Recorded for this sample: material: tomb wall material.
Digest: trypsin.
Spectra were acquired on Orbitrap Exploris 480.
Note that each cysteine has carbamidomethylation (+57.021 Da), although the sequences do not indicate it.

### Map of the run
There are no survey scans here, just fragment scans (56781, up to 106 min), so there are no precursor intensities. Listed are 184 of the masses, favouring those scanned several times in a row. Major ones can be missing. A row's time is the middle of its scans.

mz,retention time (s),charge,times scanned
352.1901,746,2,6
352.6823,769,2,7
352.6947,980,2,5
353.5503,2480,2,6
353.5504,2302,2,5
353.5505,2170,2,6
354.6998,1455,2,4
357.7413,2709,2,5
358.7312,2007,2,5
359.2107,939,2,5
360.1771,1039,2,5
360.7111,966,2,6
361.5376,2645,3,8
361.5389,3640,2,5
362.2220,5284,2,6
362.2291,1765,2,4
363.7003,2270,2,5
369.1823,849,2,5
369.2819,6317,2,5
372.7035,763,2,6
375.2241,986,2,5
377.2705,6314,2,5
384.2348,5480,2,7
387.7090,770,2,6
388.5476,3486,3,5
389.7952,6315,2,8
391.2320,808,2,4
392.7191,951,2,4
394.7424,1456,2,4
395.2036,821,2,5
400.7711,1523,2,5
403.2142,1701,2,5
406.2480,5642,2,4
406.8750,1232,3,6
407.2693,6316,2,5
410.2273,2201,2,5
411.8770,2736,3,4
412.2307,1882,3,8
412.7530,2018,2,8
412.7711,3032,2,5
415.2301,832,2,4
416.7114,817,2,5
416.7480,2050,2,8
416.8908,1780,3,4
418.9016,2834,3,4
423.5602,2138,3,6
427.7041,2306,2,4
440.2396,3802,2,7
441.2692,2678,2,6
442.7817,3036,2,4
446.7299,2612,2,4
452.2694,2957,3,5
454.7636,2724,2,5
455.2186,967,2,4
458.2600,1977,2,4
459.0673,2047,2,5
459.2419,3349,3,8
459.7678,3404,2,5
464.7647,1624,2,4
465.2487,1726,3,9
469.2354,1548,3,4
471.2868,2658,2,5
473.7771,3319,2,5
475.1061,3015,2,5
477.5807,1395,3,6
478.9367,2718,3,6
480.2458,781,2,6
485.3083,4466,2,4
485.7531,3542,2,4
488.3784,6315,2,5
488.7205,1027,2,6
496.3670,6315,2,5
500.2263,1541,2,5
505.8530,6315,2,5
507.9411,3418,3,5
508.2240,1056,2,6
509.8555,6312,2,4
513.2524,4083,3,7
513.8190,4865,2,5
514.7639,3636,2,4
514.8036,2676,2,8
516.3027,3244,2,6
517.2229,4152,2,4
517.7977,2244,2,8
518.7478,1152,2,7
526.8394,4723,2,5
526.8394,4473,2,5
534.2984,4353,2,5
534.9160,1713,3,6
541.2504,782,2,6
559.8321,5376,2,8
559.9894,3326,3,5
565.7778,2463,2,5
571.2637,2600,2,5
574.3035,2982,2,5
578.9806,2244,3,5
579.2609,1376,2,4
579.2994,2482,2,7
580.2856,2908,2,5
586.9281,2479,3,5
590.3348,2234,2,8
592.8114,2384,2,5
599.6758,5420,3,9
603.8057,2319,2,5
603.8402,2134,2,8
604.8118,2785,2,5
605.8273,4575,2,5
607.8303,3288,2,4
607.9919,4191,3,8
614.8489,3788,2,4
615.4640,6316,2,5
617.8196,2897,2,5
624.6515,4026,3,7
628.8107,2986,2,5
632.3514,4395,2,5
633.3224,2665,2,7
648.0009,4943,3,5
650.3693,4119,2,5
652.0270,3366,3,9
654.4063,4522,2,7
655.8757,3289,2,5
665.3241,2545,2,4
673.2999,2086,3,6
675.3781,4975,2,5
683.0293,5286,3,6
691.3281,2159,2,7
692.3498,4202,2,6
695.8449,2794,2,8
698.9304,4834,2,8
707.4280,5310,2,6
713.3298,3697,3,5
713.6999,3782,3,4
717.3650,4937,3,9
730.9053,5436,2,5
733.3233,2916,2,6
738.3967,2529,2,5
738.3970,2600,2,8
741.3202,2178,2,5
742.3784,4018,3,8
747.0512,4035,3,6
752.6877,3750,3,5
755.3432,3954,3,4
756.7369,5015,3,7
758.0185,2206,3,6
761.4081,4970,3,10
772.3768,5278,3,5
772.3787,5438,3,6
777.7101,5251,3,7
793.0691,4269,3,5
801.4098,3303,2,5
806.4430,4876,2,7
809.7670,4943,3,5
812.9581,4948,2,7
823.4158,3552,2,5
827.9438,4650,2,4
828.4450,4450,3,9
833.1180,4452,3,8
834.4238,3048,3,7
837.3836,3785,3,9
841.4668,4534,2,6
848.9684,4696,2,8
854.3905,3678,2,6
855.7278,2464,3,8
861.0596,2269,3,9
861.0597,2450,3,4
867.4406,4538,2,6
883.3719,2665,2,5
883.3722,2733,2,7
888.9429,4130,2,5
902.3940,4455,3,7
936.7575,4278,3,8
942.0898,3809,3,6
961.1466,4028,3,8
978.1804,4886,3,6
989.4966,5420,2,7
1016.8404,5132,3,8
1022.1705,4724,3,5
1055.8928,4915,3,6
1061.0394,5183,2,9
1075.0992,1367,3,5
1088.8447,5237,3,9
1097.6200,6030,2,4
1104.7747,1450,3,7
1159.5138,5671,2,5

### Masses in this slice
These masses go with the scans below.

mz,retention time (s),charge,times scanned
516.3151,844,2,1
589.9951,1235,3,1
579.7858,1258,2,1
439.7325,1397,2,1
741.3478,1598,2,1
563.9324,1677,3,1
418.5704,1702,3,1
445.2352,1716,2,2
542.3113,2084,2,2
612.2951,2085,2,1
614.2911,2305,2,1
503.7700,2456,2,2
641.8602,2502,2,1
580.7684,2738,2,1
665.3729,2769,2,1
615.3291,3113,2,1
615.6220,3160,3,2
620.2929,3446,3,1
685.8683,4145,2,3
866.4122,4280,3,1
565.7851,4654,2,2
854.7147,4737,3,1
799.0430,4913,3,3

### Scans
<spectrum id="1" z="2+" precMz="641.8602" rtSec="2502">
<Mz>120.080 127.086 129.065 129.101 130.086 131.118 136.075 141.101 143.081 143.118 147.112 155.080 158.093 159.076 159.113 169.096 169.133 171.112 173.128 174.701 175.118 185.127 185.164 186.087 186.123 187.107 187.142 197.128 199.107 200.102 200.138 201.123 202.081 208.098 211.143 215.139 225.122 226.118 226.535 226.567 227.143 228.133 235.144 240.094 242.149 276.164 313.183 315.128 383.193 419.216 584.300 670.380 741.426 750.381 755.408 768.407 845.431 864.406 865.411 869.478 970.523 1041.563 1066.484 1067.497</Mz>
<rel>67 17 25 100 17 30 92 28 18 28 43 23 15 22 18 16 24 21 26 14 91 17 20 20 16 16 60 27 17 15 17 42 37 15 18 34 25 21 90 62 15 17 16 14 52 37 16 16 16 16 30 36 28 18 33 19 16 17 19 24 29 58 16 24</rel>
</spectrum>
Best hit: LQATQAPDLAVR
Conf.: 0.99
Assignments: 158.093 = y1-NH3, 175.118 = y1, 225.122 = b2-NH3, 242.149 = b2, 313.183 = b3, 670.380 = y6, 741.426 = y7, 869.478 = y8, 970.523 = y9, 1041.563 = y10

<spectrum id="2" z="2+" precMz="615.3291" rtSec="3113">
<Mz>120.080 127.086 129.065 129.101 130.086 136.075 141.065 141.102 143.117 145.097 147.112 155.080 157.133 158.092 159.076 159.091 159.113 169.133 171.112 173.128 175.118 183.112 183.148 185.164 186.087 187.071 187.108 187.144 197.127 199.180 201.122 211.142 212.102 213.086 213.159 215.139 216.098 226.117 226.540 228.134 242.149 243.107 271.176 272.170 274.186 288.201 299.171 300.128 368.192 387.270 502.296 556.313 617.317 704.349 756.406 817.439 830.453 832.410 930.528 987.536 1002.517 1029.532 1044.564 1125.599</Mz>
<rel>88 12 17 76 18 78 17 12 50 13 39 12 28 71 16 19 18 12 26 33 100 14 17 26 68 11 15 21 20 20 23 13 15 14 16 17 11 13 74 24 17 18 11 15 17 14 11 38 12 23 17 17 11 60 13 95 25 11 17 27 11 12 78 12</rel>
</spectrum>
Best hit: NAGGIISDDVIR
Conf.: 0.99
Assignments: 158.092 = a2, 175.118 = y1, 186.087 = b2, 228.134 = int(GGI), 243.107 = b3, 271.176 = y2-NH3, 288.201 = y2, 299.171 = int(AGGI), 300.128 = b4, 387.270 = y3, 502.296 = y4, 617.317 = y5, 704.349 = y6, 817.439 = y7, 930.528 = y8, 987.536 = y9, 1044.564 = y10

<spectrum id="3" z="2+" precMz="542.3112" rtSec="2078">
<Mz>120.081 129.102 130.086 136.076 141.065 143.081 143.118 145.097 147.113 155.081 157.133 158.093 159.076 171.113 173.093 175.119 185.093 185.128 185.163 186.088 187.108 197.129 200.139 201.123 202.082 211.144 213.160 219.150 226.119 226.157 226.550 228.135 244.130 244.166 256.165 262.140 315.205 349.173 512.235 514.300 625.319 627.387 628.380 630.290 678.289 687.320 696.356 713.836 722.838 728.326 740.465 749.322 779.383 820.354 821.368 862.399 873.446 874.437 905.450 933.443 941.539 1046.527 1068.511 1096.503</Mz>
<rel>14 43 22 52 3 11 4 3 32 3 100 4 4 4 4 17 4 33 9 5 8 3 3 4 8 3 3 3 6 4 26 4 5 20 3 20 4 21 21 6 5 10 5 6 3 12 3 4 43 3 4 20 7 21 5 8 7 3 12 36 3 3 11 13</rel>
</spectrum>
Best hit: AASNLLQAAPK
Conf.: 0.90
Assignments: 129.102 = y1-H2O, 130.086 = y1-NH3, 143.081 = b2, 147.113 = y1, 226.157 = y2-H2O, 244.166 = y2, 315.205 = y3, 514.300 = y5, 627.387 = y6, 740.465 = y7, 941.539 = y9

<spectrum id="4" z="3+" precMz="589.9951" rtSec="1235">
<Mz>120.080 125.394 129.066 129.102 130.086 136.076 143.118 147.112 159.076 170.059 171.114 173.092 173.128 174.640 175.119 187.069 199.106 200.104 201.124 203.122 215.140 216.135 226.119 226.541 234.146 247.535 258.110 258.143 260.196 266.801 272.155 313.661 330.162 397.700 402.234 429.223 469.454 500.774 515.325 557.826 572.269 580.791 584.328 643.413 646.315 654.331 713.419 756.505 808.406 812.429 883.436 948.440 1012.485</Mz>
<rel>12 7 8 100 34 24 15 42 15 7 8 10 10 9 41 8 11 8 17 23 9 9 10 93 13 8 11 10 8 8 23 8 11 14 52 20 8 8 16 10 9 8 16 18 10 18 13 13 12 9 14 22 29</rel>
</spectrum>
Best hit: TGRNPQTGAEIKIPASK
Conf.: 0.99
Assignments: 129.102 = y1-H2O, 130.086 = y1-NH3, 147.112 = y1, 159.076 = b2, 216.135 = y2-H2O, 234.146 = y2, 258.110 = int(GAE), 397.700 = b8-H2O²⁺, 402.234 = y4, 429.223 = b4, 515.325 = y5, 557.826 = y11²⁺, 584.328 = precursor-NH3³⁺, 643.413 = y6, 654.331 = b6, 756.505 = y7, 883.436 = b9, 1012.485 = b10

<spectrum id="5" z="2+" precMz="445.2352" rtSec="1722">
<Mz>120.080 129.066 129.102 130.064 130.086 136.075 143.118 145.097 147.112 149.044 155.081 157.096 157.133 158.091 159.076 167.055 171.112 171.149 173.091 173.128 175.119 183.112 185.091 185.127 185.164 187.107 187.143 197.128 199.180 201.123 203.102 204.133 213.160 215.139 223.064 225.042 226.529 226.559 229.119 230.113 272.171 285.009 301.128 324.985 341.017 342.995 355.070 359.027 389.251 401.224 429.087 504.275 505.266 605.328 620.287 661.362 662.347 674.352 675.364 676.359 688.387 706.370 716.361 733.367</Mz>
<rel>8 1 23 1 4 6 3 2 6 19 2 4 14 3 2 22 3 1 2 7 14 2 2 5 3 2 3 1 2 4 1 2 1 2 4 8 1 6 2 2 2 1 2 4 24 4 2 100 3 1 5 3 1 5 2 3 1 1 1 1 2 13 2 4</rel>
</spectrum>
Best hit: GVLDEATGK
Conf.: 0.75
Close rivals: GVITDAEGK (confidence 0.10); GVITAEDGK (confidence 0.05)
Assignments under the best match: 129.102 = a2, 130.086 = y1-NH3, 147.112 = y1, 157.096 = b2, 187.107 = y2-NH3, 204.133 = y2, 620.287 = y6, 733.367 = y7

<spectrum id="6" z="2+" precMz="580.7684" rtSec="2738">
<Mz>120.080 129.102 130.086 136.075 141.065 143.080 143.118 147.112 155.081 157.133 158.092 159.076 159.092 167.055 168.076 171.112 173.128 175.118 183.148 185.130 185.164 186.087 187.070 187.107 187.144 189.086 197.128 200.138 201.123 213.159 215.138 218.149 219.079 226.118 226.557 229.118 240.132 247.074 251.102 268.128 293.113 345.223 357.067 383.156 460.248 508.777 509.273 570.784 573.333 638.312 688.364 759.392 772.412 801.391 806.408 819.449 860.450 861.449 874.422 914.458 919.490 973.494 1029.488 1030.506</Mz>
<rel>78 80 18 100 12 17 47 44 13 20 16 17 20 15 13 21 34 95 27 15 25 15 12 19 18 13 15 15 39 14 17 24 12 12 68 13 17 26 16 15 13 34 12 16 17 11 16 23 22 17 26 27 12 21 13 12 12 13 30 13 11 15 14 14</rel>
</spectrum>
Best hit: MDLYEYQAK
Conf.: 0.99
Assignments: 129.102 = y1-H2O, 130.086 = y1-NH3, 136.075 = imm Y, 147.112 = y1, 200.138 = y2-H2O, 201.123 = y2-NH3, 218.149 = y2, 219.079 = a2, 247.074 = b2, 509.273 = y4, 638.312 = y5, 914.458 = y7, 1029.488 = y8

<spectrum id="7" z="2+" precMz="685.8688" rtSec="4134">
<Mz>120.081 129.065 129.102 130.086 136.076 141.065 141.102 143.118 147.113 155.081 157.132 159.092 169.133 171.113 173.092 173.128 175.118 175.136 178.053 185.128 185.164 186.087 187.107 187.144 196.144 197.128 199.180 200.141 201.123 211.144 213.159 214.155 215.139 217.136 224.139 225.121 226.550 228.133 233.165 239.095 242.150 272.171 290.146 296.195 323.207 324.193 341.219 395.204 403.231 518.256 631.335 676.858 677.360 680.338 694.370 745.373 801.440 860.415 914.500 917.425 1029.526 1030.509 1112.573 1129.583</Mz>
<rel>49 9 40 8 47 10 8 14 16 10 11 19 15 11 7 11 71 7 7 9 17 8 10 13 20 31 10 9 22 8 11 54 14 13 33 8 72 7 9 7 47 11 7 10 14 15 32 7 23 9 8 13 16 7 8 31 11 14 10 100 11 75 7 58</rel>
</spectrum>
Best hit: QLVLGDNLDLDR
Conf.: 0.99
Assignments: 143.118 = int(LG-CO), 171.113 = int(LG), 175.118 = y1, 185.164 = int(LV-CO), 213.159 = int(LV), 214.155 = a2, 224.139 = b2-H2O, 225.121 = b2-NH3, 228.133 = int(NL), 242.150 = b2, 290.146 = y2, 323.207 = b3-H2O, 324.193 = b3-NH3, 341.219 = b3, 403.231 = y3, 518.256 = y4, 631.335 = y5, 676.858 = precursor-H2O²⁺, 677.360 = precursor-NH3²⁺, 745.373 = y6, 860.415 = y7, 917.425 = y8, 1030.509 = y9, 1112.573 = y10-NH3, 1129.583 = y10

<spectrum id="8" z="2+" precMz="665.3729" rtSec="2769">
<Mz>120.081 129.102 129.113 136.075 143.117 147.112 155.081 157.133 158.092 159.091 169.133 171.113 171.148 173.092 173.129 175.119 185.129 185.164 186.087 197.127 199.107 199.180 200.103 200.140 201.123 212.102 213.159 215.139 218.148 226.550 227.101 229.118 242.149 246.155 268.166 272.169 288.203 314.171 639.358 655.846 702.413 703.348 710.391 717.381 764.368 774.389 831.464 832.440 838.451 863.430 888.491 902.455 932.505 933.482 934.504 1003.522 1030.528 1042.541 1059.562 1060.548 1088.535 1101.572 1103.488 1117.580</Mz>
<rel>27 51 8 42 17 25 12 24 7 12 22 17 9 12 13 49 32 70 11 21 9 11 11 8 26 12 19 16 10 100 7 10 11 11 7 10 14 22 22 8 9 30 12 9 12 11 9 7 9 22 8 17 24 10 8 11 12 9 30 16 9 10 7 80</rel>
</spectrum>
Best hit: LVGGATEETIIAR
Conf.: 0.99
Assignments: 129.113 = imm R, 158.092 = y1-NH3, 175.119 = y1, 185.164 = a2, 186.087 = int(GGA), 213.159 = b2, 246.155 = y2, 702.413 = y6, 831.464 = y7, 932.505 = y8, 1042.541 = y10-H2O, 1060.548 = y10, 1117.580 = y11

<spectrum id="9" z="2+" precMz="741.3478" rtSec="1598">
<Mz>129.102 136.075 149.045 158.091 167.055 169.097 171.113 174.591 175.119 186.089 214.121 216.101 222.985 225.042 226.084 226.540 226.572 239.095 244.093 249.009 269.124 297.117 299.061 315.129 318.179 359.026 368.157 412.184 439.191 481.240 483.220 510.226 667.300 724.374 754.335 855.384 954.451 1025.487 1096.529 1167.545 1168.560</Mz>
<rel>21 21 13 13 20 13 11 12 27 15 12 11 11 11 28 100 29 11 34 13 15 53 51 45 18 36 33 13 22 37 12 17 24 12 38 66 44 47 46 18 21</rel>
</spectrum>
Best hit: ENAAAAVTSGEYGNK
Conf.: 0.99
Assignments: 129.102 = y1-H2O, 136.075 = imm Y, 158.091 = int(NA-CO), 171.113 = int(AV), 186.089 = int(NA), 216.101 = a2, 226.084 = b2-H2O, 244.093 = b2, 297.117 = b3-H2O, 315.129 = b3, 318.179 = y3, 368.157 = b4-H2O, 439.191 = b5-H2O, 481.240 = y4, 510.226 = b6-H2O, 667.300 = y6, 754.335 = y7, 855.384 = y8, 954.451 = y9, 1025.487 = y10, 1096.529 = y11

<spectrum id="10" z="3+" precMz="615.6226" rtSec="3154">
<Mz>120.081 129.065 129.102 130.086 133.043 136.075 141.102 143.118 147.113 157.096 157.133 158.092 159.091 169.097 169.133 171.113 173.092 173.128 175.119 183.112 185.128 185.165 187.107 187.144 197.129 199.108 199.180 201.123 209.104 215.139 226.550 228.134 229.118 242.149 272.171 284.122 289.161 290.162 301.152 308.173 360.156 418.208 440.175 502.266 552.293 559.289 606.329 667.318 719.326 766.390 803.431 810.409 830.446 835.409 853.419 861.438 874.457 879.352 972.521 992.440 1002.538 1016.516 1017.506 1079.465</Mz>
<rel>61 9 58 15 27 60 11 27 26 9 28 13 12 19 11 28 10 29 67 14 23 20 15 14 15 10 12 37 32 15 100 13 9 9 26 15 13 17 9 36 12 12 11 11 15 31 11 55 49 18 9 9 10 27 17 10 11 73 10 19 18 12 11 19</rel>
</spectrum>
Best hit: HAVPFDVSLCCGNVNR
Conf.: 0.99
Assignments: 120.081 = imm F, 133.043 = imm C(cam), 143.118 = int(AV-CO), 158.092 = y1-NH3, 169.097 = int(VS-H2O), 169.133 = int(VP-CO), 171.113 = int(AV), 173.128 = int(SL-CO), 175.119 = y1, 183.112 = int(SL-H2O), 187.107 = int(VS), 197.129 = int(VP), 201.123 = int(SL), 209.104 = b2, 289.161 = y2, 290.162 = b3-H2O, 308.173 = b3, 360.156 = int(PFD), 418.208 = b8-H2O²⁺, 440.175 = y7²⁺, 502.266 = y4, 552.293 = b5, 559.289 = y5, 667.318 = b6, 719.326 = y6, 766.390 = b7, 835.409 = b8-H2O, 853.419 = b8, 879.352 = y7, 992.440 = y8, 1079.465 = y9

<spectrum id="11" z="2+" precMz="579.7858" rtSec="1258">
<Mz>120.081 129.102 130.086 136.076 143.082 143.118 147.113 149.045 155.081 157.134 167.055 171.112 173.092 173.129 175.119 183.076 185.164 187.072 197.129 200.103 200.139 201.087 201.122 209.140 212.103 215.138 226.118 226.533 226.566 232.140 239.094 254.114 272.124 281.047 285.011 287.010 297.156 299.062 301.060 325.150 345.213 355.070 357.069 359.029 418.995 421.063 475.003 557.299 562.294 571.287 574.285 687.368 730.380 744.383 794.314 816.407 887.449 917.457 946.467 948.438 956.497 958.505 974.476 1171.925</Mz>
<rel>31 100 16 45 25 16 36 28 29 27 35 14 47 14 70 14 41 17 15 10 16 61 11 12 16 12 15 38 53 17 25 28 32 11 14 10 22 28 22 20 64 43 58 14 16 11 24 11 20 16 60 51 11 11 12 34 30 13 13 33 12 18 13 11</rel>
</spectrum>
Best hit: EAAAELGGDPTK
Conf.: 0.99
Assignments: 129.102 = y1-H2O, 130.086 = y1-NH3, 147.113 = y1, 173.092 = a2, 183.076 = b2-H2O, 201.087 = b2, 254.114 = b3-H2O, 272.124 = b3, 325.150 = b4-H2O, 345.213 = y3, 574.285 = y6, 687.368 = y7, 816.407 = y8, 887.449 = y9

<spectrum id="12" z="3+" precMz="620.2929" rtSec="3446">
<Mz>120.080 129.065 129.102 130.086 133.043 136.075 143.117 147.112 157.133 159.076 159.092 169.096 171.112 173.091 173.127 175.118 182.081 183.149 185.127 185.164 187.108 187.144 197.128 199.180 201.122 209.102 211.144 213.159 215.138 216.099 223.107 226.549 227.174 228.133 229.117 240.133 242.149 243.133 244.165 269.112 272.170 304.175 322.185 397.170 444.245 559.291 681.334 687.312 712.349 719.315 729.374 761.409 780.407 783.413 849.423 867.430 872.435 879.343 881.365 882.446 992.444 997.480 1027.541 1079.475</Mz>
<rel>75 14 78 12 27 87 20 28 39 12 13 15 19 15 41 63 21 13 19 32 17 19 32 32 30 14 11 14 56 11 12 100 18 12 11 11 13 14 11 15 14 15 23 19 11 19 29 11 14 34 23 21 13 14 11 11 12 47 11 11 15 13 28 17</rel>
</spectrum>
Best hit: no peptide assigned

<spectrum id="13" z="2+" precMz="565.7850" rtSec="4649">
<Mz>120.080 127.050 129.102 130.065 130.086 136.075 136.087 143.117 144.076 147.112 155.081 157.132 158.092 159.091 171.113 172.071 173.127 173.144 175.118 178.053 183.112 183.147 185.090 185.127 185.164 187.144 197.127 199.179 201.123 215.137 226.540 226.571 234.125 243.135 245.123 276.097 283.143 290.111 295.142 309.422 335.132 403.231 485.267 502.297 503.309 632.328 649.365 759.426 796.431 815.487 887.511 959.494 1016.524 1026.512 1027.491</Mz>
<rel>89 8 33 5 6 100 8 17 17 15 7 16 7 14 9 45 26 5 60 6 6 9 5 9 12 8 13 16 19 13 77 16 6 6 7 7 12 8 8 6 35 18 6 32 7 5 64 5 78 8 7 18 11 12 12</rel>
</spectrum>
Best hit: NGYFFVLDR
Conf.: 0.99
Assignments: 120.080 = imm F, 136.075 = imm Y, 144.076 = a2, 158.092 = y1-NH3, 172.071 = b2, 175.118 = y1, 243.135 = y4-NH3²⁺, 295.142 = int(FF), 335.132 = b3, 403.231 = y3, 485.267 = y4-NH3, 502.297 = y4, 649.365 = y5, 796.431 = y6, 959.494 = y7, 1016.524 = y8

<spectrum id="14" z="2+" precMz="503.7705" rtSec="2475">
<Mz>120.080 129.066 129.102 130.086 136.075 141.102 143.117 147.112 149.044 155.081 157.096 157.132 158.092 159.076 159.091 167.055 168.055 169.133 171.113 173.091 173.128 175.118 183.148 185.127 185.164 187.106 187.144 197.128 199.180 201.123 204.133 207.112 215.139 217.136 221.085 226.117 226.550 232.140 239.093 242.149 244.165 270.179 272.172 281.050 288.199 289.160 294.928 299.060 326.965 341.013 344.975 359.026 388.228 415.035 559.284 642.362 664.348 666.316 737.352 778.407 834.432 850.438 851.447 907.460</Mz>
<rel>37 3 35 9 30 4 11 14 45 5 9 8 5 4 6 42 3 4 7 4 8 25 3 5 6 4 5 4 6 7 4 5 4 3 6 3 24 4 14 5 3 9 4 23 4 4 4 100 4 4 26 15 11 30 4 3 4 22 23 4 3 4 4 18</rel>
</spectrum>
Best hit: VGLAYDVGGR
Conf.: 0.99
Assignments: 129.102 = a2, 136.075 = imm Y, 157.096 = b2, 158.092 = y1-NH3, 175.118 = y1, 232.140 = y2, 242.149 = int(GLA), 270.179 = b3, 289.160 = y3, 388.228 = y4, 666.316 = y6, 737.352 = y7, 850.438 = y8, 851.447 = y8 iso1, 907.460 = y9

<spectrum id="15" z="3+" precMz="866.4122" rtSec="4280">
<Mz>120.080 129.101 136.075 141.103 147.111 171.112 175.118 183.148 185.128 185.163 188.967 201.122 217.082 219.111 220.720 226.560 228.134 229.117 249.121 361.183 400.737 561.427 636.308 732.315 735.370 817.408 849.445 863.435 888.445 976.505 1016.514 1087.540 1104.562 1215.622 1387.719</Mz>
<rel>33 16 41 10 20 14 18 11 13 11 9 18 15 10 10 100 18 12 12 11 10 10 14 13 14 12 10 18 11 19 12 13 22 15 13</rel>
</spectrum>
Best hit: SETFTTADDNQPSVQIQVFQGER
Conf.: 0.90
Assignments: 120.080 = imm F, 175.118 = y1, 217.082 = b2, 361.183 = y3, 636.308 = y5, 735.370 = y6, 863.435 = y7, 976.505 = y8, 1087.540 = y9-NH3, 1104.562 = y9, 1387.719 = y12

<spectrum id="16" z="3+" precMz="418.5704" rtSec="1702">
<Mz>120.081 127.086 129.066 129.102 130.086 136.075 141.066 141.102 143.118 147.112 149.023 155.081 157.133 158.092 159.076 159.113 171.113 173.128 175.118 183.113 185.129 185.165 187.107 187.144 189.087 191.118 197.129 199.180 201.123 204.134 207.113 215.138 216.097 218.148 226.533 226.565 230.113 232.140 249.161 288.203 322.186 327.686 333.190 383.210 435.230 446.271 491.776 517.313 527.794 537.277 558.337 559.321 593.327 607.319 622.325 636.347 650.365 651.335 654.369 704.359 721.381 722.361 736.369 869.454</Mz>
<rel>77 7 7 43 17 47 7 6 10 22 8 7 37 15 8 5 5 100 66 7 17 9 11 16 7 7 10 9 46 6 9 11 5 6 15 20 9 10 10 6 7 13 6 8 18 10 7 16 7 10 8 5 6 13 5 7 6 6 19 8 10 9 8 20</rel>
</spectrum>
Best hit: SLAISQHALGTR
Conf.: 0.99
Assignments: 158.092 = y1-NH3, 173.128 = a2, 175.118 = y1, 183.113 = b2-H2O, 201.123 = b2, 322.186 = int(HAL), 327.686 = y6²⁺, 333.190 = y3, 383.210 = y7-NH3²⁺, 435.230 = y8²⁺, 446.271 = y4, 491.776 = y9²⁺, 517.313 = y5, 636.347 = y6-H2O, 654.369 = y6, 869.454 = y8

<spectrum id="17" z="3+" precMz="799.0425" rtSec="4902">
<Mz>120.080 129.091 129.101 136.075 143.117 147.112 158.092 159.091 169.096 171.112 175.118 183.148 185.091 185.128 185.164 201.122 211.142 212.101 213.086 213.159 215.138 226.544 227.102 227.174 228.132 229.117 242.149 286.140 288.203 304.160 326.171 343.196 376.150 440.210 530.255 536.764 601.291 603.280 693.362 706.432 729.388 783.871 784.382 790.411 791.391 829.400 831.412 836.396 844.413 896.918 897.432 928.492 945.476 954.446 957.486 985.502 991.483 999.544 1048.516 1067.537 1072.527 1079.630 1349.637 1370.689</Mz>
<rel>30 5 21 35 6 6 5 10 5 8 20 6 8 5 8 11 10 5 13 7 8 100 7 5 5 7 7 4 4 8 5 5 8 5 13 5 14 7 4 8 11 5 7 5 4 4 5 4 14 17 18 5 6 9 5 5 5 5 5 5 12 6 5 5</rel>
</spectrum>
Best hit: YPDLNPEFAFEDIDKAPEER
Conf.: 0.99
Assignments: 120.080 = imm F, 136.075 = imm Y, 158.092 = y1-NH3, 175.118 = y1, 304.160 = y2, 326.171 = int(PDL), 376.150 = b3, 440.210 = int(PDLN), 530.255 = y4, 536.764 = y9²⁺, 601.291 = y5, 603.280 = b5, 729.388 = y6, 783.871 = y13²⁺, 844.413 = y7, 896.918 = y15²⁺, 1072.527 = y9

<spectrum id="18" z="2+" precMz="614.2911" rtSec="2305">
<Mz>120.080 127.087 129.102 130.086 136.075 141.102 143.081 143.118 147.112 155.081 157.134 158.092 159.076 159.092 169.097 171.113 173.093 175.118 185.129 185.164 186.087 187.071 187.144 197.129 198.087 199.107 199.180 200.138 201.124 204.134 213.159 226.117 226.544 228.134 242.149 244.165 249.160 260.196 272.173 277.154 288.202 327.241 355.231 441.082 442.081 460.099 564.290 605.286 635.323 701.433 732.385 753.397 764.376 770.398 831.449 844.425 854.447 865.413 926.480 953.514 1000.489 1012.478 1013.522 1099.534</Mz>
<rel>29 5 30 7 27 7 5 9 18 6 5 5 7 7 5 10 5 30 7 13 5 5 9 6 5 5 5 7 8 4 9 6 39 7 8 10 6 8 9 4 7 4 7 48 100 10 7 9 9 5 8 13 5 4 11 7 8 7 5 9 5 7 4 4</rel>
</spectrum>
Best hit: QSFTEAGFGQR
Conf.: 0.99
Assignments: 120.080 = imm F, 158.092 = y1-NH3, 175.118 = y1, 198.087 = b2-H2O, 564.290 = y5, 605.286 = precursor-H2O²⁺, 635.323 = y6, 764.376 = y7, 865.413 = y8, 1012.478 = y9, 1099.534 = y10

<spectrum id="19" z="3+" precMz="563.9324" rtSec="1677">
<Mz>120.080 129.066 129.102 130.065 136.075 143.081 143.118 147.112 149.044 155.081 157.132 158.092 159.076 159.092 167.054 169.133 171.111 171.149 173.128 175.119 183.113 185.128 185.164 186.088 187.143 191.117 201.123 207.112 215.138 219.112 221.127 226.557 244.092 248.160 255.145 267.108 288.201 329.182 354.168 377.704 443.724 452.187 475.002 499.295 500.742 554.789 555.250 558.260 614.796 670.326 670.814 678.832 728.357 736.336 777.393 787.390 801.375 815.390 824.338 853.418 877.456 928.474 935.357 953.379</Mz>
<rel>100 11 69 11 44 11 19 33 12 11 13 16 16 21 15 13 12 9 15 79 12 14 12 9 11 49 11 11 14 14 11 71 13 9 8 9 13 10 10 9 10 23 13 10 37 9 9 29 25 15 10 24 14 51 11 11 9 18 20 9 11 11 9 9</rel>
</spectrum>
Best hit: AFDQIDNAPEERQ[Deamidated]R
Conf.: 0.90
Assignments: 120.080 = imm F, 158.092 = y1-NH3, 175.119 = y1, 191.117 = a2, 219.112 = b2, 443.724 = y7²⁺, 500.742 = y8²⁺, 558.260 = y9²⁺, 614.796 = y10²⁺, 670.326 = y11-NH3²⁺, 678.832 = y11²⁺, 736.336 = y12²⁺, 801.375 = y13-NH3²⁺, 815.390 = y6

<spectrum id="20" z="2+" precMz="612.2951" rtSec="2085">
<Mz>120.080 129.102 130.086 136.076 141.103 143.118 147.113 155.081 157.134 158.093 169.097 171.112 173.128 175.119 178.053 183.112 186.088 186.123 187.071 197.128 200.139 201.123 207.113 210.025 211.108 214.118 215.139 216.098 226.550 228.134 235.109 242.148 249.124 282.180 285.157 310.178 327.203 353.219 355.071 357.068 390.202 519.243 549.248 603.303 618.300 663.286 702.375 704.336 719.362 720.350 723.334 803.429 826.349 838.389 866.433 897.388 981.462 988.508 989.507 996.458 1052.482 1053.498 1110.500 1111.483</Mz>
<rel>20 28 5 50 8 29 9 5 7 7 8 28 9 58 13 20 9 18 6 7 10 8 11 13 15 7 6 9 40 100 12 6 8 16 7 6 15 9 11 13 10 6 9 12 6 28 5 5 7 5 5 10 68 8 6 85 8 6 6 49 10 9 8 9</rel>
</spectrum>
Best hit: INVAYNCVDR
Conf.: 0.50
Close rivals: LNVAYNCVDR (confidence 0.50)
Assignments under the best match: 136.076 = imm Y, 143.118 = int(VA-CO), 158.093 = y1-NH3, 171.112 = int(VA), 175.119 = y1, 186.123 = int(NV-CO), 200.139 = a2, 207.113 = int(AY-CO), 211.108 = b2-NH3, 214.118 = int(NV), 228.134 = b2, 235.109 = int(AY), 285.157 = int(NVA), 310.178 = b3-NH3, 327.203 = b3, 549.248 = y4, 663.286 = y5, 826.349 = y6, 897.388 = y7, 996.458 = y8, 1110.500 = y9

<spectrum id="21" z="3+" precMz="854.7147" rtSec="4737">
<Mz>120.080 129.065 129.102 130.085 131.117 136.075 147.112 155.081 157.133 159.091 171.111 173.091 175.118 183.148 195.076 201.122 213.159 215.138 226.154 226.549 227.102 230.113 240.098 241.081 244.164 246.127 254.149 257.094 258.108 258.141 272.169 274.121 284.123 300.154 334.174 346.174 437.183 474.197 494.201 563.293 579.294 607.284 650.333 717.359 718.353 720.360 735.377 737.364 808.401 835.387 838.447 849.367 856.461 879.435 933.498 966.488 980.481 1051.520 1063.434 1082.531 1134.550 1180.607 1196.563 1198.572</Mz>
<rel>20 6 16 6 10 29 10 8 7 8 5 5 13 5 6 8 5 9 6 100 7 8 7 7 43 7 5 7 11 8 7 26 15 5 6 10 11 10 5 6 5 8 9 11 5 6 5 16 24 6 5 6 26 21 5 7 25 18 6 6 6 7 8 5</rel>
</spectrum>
Best hit: QEGPEFYDDWVNHEVPFNDPK
Conf.: 0.90
Assignments: 120.080 = imm F, 129.102 = y1-H2O, 130.085 = y1-NH3, 136.075 = imm Y, 147.112 = y1, 159.091 = imm W, 226.154 = y2-H2O, 230.113 = a2, 240.098 = b2-H2O, 241.081 = b2-NH3, 244.164 = y2, 258.108 = b2, 284.123 = int(EGP), 474.197 = int(PFND), 717.359 = y6, 1082.531 = y9, 1196.563 = y10

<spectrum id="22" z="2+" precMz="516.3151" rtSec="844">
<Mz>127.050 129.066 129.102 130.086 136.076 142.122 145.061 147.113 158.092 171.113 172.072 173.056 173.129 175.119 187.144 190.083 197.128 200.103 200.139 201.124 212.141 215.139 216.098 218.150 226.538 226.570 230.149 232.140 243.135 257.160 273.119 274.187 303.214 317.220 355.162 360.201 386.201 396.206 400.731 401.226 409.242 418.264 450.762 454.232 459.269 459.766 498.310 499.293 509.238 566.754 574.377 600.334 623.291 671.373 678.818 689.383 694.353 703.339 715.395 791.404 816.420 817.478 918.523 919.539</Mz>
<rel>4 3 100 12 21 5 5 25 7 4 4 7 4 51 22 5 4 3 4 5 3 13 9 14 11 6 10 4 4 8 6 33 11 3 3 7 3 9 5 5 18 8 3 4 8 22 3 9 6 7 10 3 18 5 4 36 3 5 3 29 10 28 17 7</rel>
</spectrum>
Best hit: no peptide assigned

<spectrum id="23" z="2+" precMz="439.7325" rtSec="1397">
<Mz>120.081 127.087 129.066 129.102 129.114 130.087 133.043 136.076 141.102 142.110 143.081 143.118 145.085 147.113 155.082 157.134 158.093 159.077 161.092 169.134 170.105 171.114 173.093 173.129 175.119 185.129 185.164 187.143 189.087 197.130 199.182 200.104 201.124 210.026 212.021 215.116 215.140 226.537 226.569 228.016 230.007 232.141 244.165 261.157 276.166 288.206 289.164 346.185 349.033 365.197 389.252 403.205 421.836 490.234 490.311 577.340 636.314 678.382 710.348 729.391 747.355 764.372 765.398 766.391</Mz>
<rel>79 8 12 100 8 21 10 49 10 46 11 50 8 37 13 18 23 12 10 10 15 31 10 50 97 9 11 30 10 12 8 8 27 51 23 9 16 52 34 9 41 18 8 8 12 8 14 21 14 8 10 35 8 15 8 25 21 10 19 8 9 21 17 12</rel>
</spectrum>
Best hit: IGAQFEGR with an M+1 precursor
Conf.: 0.55
Close rivals: IGDVFNGR with an M+1 precursor (confidence 0.40)
Assignments under the best match: 120.081 = imm F, 129.114 = imm R, 143.118 = a2, 158.093 = y1-NH3, 171.114 = b2, 175.119 = y1, 215.116 = y2-NH3, 232.141 = y2, 636.314 = y5, 764.372 = y7

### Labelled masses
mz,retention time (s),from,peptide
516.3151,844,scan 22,no label
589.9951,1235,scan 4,TGRNPQTGAEIKIPASK
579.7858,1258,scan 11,EAAAELGGDPTK
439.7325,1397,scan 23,IGAQFEGR with an M+1 precursor (uncertain)
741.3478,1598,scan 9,ENAAAAVTSGEYGNK
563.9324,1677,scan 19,AFDQIDNAPEERQ[Deamidated]R
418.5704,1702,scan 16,SLAISQHALGTR
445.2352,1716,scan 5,GVLDEATGK (uncertain)
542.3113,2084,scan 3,AASNLLQAAPK
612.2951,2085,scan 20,INVAYNCVDR (I or L uncertain)
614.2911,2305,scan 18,QSFTEAGFGQR
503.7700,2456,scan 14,VGLAYDVGGR
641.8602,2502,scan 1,LQATQAPDLAVR
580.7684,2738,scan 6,MDLYEYQAK
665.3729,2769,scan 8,LVGGATEETIIAR
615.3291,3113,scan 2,NAGGIISDDVIR
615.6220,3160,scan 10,HAVPFDVSLCCGNVNR
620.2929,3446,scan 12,no label
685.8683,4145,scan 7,QLVLGDNLDLDR
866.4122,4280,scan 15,SETFTTADDNQPSVQIQVFQGER
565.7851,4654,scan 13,NGYFFVLDR
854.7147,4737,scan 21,QEGPEFYDDWVNHEVPFNDPK
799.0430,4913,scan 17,YPDLNPEFAFEDIDKAPEER